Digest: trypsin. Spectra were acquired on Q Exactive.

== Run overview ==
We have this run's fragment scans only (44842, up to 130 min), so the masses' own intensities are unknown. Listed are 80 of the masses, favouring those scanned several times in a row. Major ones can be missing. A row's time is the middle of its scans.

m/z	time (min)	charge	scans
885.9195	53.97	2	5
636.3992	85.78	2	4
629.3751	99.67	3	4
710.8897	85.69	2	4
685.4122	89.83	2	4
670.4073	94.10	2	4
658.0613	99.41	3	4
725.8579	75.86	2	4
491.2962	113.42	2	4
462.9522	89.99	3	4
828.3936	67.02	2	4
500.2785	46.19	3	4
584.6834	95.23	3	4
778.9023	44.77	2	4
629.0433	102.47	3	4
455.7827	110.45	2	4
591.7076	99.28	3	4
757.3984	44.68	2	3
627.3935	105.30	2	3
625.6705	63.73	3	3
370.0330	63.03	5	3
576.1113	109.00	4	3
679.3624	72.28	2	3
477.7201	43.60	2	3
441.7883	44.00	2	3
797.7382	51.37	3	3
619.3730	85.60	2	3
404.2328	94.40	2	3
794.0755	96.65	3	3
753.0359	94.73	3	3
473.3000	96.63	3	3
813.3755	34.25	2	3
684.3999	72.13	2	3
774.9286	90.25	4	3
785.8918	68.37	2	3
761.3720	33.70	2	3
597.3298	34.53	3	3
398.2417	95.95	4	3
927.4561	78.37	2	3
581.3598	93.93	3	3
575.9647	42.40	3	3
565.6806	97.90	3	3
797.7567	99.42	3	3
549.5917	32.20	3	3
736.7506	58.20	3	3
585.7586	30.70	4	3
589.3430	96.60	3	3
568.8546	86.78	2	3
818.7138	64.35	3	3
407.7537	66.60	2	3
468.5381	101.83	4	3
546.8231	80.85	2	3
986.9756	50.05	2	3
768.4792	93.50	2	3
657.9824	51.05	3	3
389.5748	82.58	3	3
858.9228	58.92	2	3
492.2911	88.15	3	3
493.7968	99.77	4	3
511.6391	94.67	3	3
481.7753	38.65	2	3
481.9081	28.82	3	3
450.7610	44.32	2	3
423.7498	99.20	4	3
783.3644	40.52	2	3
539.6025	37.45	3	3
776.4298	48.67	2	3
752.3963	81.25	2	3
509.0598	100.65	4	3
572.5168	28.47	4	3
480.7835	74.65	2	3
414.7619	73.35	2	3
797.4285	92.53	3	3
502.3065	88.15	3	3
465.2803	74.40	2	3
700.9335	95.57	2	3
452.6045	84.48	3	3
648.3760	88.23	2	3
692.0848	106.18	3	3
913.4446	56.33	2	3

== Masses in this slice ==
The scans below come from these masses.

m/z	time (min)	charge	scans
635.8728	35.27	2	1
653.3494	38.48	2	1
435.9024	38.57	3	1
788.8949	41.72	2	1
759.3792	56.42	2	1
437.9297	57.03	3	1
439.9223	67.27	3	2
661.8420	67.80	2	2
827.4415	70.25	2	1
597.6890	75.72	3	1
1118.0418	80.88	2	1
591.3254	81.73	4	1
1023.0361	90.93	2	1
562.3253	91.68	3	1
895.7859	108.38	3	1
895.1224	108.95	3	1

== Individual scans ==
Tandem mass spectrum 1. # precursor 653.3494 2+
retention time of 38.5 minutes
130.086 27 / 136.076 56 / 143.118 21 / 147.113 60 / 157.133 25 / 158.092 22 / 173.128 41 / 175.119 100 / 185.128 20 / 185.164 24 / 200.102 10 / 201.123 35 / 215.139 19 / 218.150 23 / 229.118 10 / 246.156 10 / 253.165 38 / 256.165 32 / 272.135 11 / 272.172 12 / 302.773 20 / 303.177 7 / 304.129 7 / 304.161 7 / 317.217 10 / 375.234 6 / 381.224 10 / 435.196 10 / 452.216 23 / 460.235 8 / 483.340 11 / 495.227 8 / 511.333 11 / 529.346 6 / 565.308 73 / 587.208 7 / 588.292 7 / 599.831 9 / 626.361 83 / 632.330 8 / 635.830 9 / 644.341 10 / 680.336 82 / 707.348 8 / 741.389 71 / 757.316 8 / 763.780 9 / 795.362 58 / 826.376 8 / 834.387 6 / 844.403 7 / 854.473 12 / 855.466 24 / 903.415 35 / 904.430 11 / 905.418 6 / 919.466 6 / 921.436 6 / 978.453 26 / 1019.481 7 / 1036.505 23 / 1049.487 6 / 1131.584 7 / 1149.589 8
Matched peaks: immonium Y at 136.08 | y1-NH3 at 158.09 | y1 at 175.12 | internal ID-CO at 201.12 | internal ID at 229.12 | b2-NH3 at 253.17 | y3-NH3 at 272.14 | b3-NH3 at 381.22 | y4-NH3 at 435.20 | a4 at 483.34 | b4 at 511.33 | y5 at 565.31 | y10-NH3(2+) at 588.29 | b5 at 626.36 | prec-H2O(2+) at 644.34 | y6 at 680.34 | b6 at 741.39 | y7 at 795.36 | b7 at 854.47 | y9-NH3 at 1019.48 | y9 at 1036.51 | b10 at 1131.58
Top hit: LRQIDDIYGGR [0.99]

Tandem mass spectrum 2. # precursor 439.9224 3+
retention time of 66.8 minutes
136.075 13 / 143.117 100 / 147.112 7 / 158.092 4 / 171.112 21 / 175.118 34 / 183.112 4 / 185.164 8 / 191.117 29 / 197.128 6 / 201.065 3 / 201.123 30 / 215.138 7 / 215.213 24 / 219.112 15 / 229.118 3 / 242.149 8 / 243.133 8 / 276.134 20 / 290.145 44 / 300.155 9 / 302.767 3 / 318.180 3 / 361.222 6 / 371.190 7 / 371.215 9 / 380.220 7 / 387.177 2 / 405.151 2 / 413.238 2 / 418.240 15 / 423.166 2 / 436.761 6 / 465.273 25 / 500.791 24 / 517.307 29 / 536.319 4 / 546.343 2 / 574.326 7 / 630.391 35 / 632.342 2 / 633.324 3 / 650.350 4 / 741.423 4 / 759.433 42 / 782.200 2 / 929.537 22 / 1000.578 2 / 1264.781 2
Matched peaks: a2 at 143.12 | y1-NH3 at 158.09 | b2 at 171.11 | y1 at 175.12 | internal FA-CO at 191.12 | internal IE-CO at 215.14 | internal FA at 219.11 | internal AGI at 242.15 | internal IE at 243.13 | internal FAG at 276.13 | y2 at 290.15 | internal GIE at 300.16 | b3 at 318.18 | internal AGIE at 371.19 | y6-H2O(2+) at 371.22 | y6(2+) at 380.22 | internal GIEI at 413.24 | y3 at 418.24 | y7(2+) at 436.76 | y8(2+) at 465.27 | y9(2+) at 500.79 | y4 at 517.31 | y10(2+) at 574.33 | y5 at 630.39 | y6-H2O at 741.42 | y6 at 759.43 | y8 at 929.54 | y9 at 1000.58
Top hit: GLFAGIEIVKDR [0.99]

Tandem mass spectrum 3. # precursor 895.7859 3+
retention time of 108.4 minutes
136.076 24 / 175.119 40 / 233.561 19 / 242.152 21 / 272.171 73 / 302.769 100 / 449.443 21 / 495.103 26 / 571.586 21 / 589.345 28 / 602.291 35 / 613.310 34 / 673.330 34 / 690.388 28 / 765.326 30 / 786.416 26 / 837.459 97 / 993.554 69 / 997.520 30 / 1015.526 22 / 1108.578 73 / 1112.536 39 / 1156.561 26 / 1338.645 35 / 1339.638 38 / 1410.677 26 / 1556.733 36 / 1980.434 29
Matched peaks: y1 at 175.12 | internal LQ at 242.15 | y2 at 272.17 | y5 at 589.35 | b6 at 602.29 | b7 at 673.33 | y6 at 690.39 | b8 at 786.42 | y7 at 837.46 | y9 at 993.55 | b10-H2O at 997.52 | b10 at 1015.53 | y10 at 1108.58 | y12 at 1338.65 | y12 M+1 at 1339.64 | y14 at 1556.73
Top hit: APQSAFALQTIFADDN[+0.9840]GVFTFGIPR selected as M+1 [0.90]

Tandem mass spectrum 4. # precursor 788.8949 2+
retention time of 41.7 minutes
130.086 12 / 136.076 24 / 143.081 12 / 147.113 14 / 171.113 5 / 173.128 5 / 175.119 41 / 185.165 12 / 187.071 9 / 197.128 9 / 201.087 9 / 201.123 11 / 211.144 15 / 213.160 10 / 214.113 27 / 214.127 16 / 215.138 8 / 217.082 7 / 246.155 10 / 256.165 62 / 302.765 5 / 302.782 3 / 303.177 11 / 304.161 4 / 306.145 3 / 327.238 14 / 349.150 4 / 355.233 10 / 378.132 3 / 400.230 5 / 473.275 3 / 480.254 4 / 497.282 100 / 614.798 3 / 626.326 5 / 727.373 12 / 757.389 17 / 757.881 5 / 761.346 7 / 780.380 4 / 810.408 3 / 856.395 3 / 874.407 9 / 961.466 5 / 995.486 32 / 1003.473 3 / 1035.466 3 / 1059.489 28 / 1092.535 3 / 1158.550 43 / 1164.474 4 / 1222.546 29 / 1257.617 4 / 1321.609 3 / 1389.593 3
Matched peaks: immonium Y at 136.08 | b2 at 143.08 | y1 at 175.12 | internal LV-CO at 185.17 | internal LV at 213.16 | y2 at 246.16 | b3 at 256.17 | y3 at 303.18 | a4 at 327.24 | internal YGQ at 349.15 | b4 at 355.23 | internal M[+15.9949]TE at 378.13 | y4 at 400.23 | y5-NH3 at 480.25 | y5 at 497.28 | y6 at 626.33 | y7 at 727.37 | prec-NH3(2+) at 780.38 | y8-CH4SO at 810.41 | y8-H2O at 856.40 | y8 at 874.41 | y10-CH4SO at 995.49 | y10 at 1059.49 | y11-CH4SO at 1158.55 | y11 at 1222.55 | y12-CH4SO at 1257.62 | y12 at 1321.61
Top hit: AALVYGQM[+15.9949]TEPPGAR [0.99]

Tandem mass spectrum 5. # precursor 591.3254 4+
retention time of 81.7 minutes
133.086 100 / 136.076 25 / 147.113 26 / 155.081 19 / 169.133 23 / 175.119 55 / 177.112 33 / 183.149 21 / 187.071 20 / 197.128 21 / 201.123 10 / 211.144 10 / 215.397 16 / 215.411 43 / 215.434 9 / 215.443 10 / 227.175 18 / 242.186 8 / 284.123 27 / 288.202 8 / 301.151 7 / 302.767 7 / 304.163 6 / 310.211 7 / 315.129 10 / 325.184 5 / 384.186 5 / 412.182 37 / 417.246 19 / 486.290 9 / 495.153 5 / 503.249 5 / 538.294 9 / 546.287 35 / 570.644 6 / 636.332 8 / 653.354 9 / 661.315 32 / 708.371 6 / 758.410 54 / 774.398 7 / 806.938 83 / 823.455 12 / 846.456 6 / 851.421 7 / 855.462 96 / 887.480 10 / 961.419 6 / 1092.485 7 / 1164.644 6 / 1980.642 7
Matched peaks: internal PG at 155.08 | y1 at 175.12 | internal PL-CO at 183.15 | internal GE at 187.07 | internal PL at 211.14 | internal IL at 227.18 | b2 at 242.19 | internal PGE at 284.12 | y2 at 304.16 | internal GEQ at 315.13 | internal PGEQ at 412.18 | y3 at 417.25 | y13(3+) at 538.29 | y4 at 546.29 | y14(3+) at 570.64 | b6-NH3 at 636.33 | b6 at 653.35 | y5 at 661.32 | y12(2+) at 758.41 | y6 at 774.40 | y13(2+) at 806.94 | y14-H2O(2+) at 846.46 | y14(2+) at 855.46 | y7 at 887.48
Top hit: LKPGEQPPPLRFDILDEIER [0.99]

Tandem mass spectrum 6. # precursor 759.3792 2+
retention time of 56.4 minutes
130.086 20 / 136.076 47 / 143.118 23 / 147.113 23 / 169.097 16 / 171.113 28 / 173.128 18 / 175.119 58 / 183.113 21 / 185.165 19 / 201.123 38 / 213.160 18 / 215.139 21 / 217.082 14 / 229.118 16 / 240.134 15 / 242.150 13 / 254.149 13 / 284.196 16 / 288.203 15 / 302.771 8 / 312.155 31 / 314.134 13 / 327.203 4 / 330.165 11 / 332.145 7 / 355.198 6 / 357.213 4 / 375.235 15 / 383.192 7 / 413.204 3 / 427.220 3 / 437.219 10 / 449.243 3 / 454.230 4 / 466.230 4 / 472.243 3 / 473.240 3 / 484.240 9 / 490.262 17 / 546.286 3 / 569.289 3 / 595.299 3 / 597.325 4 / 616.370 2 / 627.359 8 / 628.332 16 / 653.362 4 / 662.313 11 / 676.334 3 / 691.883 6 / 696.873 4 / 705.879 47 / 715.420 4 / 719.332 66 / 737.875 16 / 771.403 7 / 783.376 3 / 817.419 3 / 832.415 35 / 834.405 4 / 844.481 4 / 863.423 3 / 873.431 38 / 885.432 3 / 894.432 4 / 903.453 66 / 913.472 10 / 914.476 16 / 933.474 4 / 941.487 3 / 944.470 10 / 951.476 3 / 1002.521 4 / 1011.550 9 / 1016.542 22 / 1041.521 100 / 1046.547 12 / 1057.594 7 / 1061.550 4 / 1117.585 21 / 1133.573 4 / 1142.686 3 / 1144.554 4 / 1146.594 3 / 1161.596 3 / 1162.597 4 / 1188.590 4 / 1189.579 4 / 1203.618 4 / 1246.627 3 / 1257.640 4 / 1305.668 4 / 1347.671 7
Matched peaks: a2 at 173.13 | y1 at 175.12 | b2-H2O at 183.11 | b2 at 201.12 | y2 at 288.20 | b3-H2O at 312.16 | b3 at 330.17 | y7(2+) at 437.22 | y4 at 546.29 | y7 at 873.43 | y8 at 944.47 | y9 at 1041.52 | y10 at 1188.59
Top hit: LSEFPAPTEEEIR [0.95]

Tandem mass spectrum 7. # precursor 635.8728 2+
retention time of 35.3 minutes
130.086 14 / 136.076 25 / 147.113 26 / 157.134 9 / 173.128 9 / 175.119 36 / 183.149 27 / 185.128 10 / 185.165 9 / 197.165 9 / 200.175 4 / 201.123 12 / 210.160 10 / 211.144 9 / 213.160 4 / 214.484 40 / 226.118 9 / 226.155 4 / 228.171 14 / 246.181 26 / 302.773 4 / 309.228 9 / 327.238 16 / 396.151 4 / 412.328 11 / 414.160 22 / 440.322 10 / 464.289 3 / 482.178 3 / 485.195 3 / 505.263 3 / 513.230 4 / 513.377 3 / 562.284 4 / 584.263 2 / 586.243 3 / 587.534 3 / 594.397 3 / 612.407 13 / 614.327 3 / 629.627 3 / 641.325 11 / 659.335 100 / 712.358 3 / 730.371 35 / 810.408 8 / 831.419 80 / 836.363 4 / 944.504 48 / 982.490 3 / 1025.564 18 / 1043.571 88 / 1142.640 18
Matched peaks: y1-NH3 at 130.09 | y1 at 147.11 | internal VI-CO at 185.17 | a2 at 200.18 | b2-H2O at 210.16 | b2-NH3 at 211.14 | internal VI at 213.16 | internal APG at 226.12 | b2 at 228.17 | y2 at 246.18 | b3-H2O at 309.23 | b3 at 327.24 | a4 at 412.33 | internal PGGSD at 414.16 | b4 at 440.32 | y5 at 505.26 | internal PGGSDV at 513.23 | y6 at 562.28 | b6-H2O at 594.40 | b6 at 612.41 | y7-H2O at 641.33 | y7 at 659.34 | y8-H2O at 712.36 | y8 at 730.37 | y9 at 831.42 | y10 at 944.50 | b11 at 1025.56 | y11 at 1043.57 | y12 at 1142.64
Top hit: KVVITAPGGSDVK [0.99]

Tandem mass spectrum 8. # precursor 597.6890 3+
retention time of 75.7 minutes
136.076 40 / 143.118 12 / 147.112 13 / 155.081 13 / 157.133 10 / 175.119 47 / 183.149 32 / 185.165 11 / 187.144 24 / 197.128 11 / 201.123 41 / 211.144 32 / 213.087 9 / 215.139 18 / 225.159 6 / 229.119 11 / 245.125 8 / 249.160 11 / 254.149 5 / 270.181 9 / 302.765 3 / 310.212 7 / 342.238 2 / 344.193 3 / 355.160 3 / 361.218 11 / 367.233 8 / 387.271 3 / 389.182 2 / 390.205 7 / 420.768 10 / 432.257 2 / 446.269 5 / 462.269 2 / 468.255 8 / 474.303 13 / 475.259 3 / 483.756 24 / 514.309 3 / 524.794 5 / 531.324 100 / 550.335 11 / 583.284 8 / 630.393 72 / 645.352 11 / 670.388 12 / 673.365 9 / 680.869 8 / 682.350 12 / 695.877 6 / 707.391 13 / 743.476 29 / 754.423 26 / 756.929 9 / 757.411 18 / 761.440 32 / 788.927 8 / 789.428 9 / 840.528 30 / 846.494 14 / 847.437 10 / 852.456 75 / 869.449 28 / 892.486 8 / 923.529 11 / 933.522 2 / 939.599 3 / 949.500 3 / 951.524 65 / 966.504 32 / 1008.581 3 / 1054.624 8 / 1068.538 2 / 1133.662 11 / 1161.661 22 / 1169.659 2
Matched peaks: y1 at 175.12 | internal LP-CO at 183.15 | internal PV at 197.13 | internal LP at 211.14 | y2-NH3 at 245.13 | b3 at 270.18 | internal LPV at 310.21 | y3-NH3 at 344.19 | y3 at 361.22 | b4 at 367.23 | y8(2+) at 420.77 | internal PVRD at 468.26 | y4 at 474.30 | b10(2+) at 524.79 | y5 at 531.32 | internal PVRDD at 583.28 | y6 at 630.39 | internal PVRDDV at 682.35 | y7 at 743.48 | y14(2+) at 761.44 | y8 at 840.53 | y16(2+) at 846.49 | b8 at 852.46 | a9 at 923.53 | b9-H2O at 933.52 | y9 at 939.60 | b9 at 951.52 | y10 at 1054.62 | a11 at 1133.66 | b11 at 1161.66 | y11 at 1169.66
Top hit: VGLPVRDDVPLVGIVSR [0.99]

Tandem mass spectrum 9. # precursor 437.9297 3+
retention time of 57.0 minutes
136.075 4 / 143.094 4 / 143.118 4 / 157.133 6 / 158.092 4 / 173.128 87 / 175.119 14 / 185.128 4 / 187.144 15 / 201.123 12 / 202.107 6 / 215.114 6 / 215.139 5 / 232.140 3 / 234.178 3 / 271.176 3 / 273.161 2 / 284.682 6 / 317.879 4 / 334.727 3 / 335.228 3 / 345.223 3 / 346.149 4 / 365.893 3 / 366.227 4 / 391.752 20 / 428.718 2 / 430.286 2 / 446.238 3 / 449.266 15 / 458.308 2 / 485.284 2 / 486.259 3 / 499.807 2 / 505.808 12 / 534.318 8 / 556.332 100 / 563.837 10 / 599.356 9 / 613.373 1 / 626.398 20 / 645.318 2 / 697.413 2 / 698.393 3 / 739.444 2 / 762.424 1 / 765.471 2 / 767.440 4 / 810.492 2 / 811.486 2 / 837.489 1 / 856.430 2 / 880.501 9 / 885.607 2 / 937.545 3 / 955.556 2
Matched peaks: internal AL-CO at 157.13 | y1-NH3 at 158.09 | a2 at 173.13 | y1 at 175.12 | internal AL at 185.13 | internal IT-CO at 187.14 | b2 at 201.12 | y2-NH3 at 215.11 | internal IT at 215.14 | y2 at 232.14 | y3 at 345.22 | y7(2+) at 391.75 | y8(2+) at 449.27 | y4 at 458.31 | y9(2+) at 505.81 | y10(2+) at 556.33 | y6 at 626.40 | y7-NH3 at 765.47 | y8-NH3 at 880.50
Top hit: SITLDRPALLGR [0.99]

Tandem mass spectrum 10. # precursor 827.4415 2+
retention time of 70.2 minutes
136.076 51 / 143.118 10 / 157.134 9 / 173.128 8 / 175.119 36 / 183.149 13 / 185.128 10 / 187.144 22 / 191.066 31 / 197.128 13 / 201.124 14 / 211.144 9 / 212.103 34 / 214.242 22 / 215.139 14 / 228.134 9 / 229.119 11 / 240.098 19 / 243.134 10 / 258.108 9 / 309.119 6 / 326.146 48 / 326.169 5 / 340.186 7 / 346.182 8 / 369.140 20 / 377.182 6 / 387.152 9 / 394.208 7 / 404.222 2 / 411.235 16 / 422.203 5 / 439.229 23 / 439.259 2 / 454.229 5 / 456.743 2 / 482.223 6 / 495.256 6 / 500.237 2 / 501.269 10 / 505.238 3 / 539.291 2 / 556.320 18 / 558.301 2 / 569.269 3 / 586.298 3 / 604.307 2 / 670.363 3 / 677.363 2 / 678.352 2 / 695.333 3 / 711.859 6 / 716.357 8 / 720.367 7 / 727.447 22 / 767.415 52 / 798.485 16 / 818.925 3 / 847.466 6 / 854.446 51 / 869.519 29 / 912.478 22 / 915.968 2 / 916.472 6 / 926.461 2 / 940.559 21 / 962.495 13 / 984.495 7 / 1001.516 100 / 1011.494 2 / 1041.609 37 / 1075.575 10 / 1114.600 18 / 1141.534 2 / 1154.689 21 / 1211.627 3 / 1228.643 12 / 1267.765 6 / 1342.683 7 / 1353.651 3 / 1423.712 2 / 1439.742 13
Matched peaks: y1 at 175.12 | a2 at 187.14 | b2-H2O at 197.13 | b2 at 215.14 | internal PNN at 326.15 | y3 at 346.18 | internal LPNN at 439.23 | y5-NH3 at 539.29 | y5 at 556.32 | internal PNNIF at 586.30 | y6 at 670.36 | y13-NH3(2+) at 711.86 | y13(2+) at 720.37 | y7 at 767.42 | prec-NH3(2+) at 818.93 | y8 at 854.45 | y9-NH3 at 984.50 | y9 at 1001.52 | y10 at 1114.60 | y11-NH3 at 1211.63 | y11 at 1228.64 | y12 at 1342.68 | y13 at 1439.74
Top hit: TLPNNIFSPNPLGNR [0.99]

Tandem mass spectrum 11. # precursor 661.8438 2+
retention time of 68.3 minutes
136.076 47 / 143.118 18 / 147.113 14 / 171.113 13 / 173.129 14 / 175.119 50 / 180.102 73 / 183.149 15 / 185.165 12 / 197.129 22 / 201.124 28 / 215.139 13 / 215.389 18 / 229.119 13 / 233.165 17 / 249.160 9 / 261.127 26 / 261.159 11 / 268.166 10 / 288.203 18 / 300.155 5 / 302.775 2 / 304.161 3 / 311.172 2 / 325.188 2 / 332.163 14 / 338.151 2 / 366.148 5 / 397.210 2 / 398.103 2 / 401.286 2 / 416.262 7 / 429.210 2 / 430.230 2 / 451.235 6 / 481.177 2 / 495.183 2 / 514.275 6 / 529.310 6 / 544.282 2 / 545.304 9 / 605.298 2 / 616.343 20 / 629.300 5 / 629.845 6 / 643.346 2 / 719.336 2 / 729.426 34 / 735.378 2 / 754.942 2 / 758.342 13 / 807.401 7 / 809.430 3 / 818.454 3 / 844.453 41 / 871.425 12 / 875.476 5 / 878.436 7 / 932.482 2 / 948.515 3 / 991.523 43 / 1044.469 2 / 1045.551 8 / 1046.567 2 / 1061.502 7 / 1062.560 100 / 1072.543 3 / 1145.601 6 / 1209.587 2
Matched peaks: y1 at 175.12 | b2-CH4SO at 197.13 | internal DL-CO at 201.12 | internal DL at 229.12 | b2 at 261.13 | b3-CH4SO at 268.17 | y2 at 288.20 | internal DLA at 300.16 | b3 at 332.16 | internal M[+15.9949]AF at 366.15 | y3 at 416.26 | internal M[+15.9949]AFD at 481.18 | y4 at 545.30 | y10(2+) at 605.30 | y5 at 616.34 | prec-CH4SO(2+) at 629.85 | b6-CH4SO at 643.35 | y6 at 729.43 | y7 at 844.45 | y8 at 991.52 | y9 at 1062.56 | y10-CH4SO at 1145.60 | y10 at 1209.59
Top hit: IM[+15.9949]AFDLAEQIR [0.99]

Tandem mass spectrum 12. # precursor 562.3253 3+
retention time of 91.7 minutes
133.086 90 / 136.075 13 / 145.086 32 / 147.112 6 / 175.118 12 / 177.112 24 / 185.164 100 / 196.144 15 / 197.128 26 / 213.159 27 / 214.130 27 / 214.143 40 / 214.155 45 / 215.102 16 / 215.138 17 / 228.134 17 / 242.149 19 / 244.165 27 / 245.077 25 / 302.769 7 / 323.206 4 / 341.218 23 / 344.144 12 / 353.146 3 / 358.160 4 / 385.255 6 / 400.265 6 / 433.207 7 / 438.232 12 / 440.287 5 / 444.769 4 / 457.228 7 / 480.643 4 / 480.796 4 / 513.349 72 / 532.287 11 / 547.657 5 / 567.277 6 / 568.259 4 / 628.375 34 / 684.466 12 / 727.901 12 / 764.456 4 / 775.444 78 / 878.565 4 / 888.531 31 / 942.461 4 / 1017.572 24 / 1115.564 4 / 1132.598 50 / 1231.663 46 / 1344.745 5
Matched peaks: y1 at 147.11 | a2 at 185.16 | b2 at 213.16 | internal QI-CO at 214.16 | internal VD at 215.10 | internal VQ at 228.13 | internal QI at 242.15 | y2 at 244.17 | internal DE at 245.08 | b3-H2O at 323.21 | b3 at 341.22 | internal VDE at 344.14 | internal DEI at 358.16 | y3 at 400.27 | internal VQIV at 440.29 | y7(2+) at 444.77 | internal IVDE at 457.23 | y4 at 513.35 | internal FDLR at 532.29 | y5 at 628.38 | y12-H2O(2+) at 727.90 | y6 at 775.44 | y7 at 888.53 | y8 at 1017.57 | y9-NH3 at 1115.56 | y9 at 1132.60 | y10 at 1231.66 | y11 at 1344.75
Top hit: LVQIVDEIFDLRPK [0.99]

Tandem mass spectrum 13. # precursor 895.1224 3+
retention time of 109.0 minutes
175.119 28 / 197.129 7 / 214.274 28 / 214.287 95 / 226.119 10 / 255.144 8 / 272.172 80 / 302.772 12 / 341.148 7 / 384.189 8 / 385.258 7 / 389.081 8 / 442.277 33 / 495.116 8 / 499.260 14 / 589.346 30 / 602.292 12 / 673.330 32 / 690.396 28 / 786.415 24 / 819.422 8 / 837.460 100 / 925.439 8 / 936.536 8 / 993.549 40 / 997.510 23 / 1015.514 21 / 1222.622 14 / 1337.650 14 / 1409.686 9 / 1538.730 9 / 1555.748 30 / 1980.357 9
Matched peaks: y1 at 175.12 | internal PQ at 226.12 | y2-NH3 at 255.14 | y2 at 272.17 | b4 at 384.19 | y3 at 385.26 | y4 at 442.28 | y5 at 589.35 | b6 at 602.29 | b7 at 673.33 | y6 at 690.40 | b8 at 786.42 | y7 at 837.46 | y8 at 936.54 | y9 at 993.55 | b10-H2O at 997.51 | b10 at 1015.51 | y11 at 1222.62 | y12 at 1337.65 | y14-NH3 at 1538.73 | y14 at 1555.75
Top hit: APQSAFALQTIFADDNGVFTFGIPR [0.99]

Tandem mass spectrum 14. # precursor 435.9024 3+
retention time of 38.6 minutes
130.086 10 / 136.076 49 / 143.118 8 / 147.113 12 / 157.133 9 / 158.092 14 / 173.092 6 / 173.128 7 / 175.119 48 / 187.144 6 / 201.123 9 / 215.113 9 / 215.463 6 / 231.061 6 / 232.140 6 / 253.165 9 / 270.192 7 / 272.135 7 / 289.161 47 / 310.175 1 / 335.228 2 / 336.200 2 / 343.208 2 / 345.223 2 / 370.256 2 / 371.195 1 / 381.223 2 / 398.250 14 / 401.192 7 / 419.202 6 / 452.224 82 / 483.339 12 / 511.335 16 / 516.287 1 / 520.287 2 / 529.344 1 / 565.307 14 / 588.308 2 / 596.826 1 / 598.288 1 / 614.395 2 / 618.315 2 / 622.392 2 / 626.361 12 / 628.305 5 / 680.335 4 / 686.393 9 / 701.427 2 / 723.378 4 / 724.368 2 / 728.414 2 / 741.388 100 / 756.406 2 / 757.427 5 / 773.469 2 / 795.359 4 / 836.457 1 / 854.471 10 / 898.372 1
The same neutral mass as scan 1, in a different charge state and at about the same time. Recurring here: that scan's b4, b5, b6, b7, y1, y5, y6 and y7.
Matched peaks: immonium Y at 136.08 | y1-NH3 at 158.09 | y1 at 175.12 | y2-NH3 at 215.11 | internal DD at 231.06 | y2 at 232.14 | b2-NH3 at 253.17 | b2 at 270.19 | y3-NH3 at 272.14 | y3 at 289.16 | a3 at 370.26 | b6(2+) at 371.20 | b3-NH3 at 381.22 | b3 at 398.25 | y4 at 452.22 | a4 at 483.34 | b4 at 511.34 | y5 at 565.31 | b5 at 626.36 | y6 at 680.34 | b6-H2O at 723.38 | b6-NH3 at 724.37 | b6 at 741.39 | y7 at 795.36 | b7-H2O at 836.46 | b7 at 854.47
Top hit: LRQIDDIYGGR [0.99]

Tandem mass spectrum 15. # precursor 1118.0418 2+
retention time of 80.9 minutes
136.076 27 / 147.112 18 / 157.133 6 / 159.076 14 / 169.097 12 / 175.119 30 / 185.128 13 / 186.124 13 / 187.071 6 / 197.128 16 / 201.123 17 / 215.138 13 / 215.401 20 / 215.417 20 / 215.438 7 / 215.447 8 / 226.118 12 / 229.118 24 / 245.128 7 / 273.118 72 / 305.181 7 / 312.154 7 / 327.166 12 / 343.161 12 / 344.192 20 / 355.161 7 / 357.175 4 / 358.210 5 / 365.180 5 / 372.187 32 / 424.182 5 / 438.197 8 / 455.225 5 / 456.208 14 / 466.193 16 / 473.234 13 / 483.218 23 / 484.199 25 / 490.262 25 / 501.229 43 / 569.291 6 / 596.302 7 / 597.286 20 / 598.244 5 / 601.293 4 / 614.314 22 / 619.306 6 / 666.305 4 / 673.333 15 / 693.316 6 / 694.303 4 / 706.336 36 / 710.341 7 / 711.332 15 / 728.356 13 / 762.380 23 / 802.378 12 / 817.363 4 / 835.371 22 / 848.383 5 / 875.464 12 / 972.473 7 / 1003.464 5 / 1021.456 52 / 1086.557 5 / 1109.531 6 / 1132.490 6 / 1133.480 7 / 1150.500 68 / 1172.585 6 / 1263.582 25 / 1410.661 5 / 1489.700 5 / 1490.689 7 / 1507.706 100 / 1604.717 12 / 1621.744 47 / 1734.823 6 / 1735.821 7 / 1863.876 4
Matched peaks: y1 at 147.11 | b2 at 159.08 | internal EG at 187.07 | internal VE-CO at 201.12 | internal VE at 229.12 | internal PF at 245.13 | b3 at 273.12 | y3 at 305.18 | internal NVE at 343.16 | a4 at 344.19 | b4-NH3 at 355.16 | internal EIN at 357.18 | internal PFI at 358.21 | b4 at 372.19 | y5-NH3 at 473.23 | b5-H2O at 483.22 | b5-NH3 at 484.20 | y5 at 490.26 | b5 at 501.23 | b6-H2O at 596.30 | b6-NH3 at 597.29 | y6-H2O at 601.29 | b6 at 614.31 | y6 at 619.31 | internal PFIEW at 673.33 | y7 at 706.34 | b7-H2O at 710.34 | b7-NH3 at 711.33 | b7 at 728.36 | y14-H2O(2+) at 802.38 | y8-H2O at 817.36 | y8 at 835.37 | b9 at 972.47 | y9 at 1021.46 | y10-H2O at 1132.49 | y10-NH3 at 1133.48 | y10 at 1150.50 | y11 at 1263.58 | y12 at 1410.66 | y13-H2O at 1489.70 | y13-NH3 at 1490.69 | y13 at 1507.71 | y14-NH3 at 1604.72 | y14 at 1621.74 | y15 at 1734.82 | y15 M+1 at 1735.82 | y16 at 1863.88
Top hit: TGNVEINPFIEWESEGQASK [0.90]

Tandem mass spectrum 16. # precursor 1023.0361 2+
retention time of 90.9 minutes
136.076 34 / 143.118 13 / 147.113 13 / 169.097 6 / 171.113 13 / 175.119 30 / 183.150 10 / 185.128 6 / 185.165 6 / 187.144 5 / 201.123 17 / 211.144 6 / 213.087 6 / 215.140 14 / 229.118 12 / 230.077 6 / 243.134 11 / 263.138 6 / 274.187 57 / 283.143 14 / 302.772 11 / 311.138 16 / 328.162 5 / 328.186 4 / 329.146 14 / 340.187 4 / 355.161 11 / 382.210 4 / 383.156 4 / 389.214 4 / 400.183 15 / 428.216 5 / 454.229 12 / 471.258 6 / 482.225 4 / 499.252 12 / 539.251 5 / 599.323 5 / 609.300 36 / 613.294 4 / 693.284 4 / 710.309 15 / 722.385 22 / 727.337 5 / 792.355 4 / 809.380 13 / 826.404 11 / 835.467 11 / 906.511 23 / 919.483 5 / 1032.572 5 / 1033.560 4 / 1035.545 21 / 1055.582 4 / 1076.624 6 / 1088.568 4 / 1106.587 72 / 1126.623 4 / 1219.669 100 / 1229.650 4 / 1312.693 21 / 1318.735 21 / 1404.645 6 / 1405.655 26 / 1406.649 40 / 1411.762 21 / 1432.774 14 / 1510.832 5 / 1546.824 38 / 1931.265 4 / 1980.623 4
Matched peaks: immonium Y at 136.08 | a2 at 143.12 | b2 at 171.11 | y1 at 175.12 | internal IA at 185.13 | internal DN at 230.08 | y2 at 274.19 | internal NVN at 328.16 | internal VDN at 329.15 | b4-NH3 at 383.16 | y3 at 389.21 | b4 at 400.18 | internal VDNV at 428.22 | a5 at 471.26 | b5-NH3 at 482.23 | b5 at 499.25 | y5 at 609.30 | b6 at 613.29 | b7-NH3 at 710.31 | y6 at 722.39 | b7 at 727.34 | b8-NH3 at 809.38 | b8 at 826.40 | y7 at 835.47 | y8 at 906.51 | y9 at 1035.55 | y10-H2O at 1088.57 | y10 at 1106.59 | y11 at 1219.67 | y12 at 1318.74 | y13 at 1432.77 | y14 at 1546.82
Top hit: AVDNVNNVIAEAIIGYDVR [0.99]

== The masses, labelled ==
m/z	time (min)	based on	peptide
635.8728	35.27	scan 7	KVVITAPGGSDVK
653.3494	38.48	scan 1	LRQIDDIYGGR
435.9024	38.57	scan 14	LRQIDDIYGGR
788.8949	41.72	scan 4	AALVYGQM[+15.9949]TEPPGAR
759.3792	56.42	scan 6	LSEFPAPTEEEIR
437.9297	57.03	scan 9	SITLDRPALLGR
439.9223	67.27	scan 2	GLFAGIEIVKDR
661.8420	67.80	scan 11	IM[+15.9949]AFDLAEQIR
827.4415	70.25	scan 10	TLPNNIFSPNPLGNR
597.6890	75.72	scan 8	VGLPVRDDVPLVGIVSR
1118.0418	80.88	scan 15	TGNVEINPFIEWESEGQASK
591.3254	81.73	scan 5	LKPGEQPPPLRFDILDEIER
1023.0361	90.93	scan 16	AVDNVNNVIAEAIIGYDVR
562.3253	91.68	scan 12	LVQIVDEIFDLRPK
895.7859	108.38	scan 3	APQSAFALQTIFADDN[+0.9840]GVFTFGIPR selected as M+1
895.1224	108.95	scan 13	APQSAFALQTIFADDNGVFTFGIPR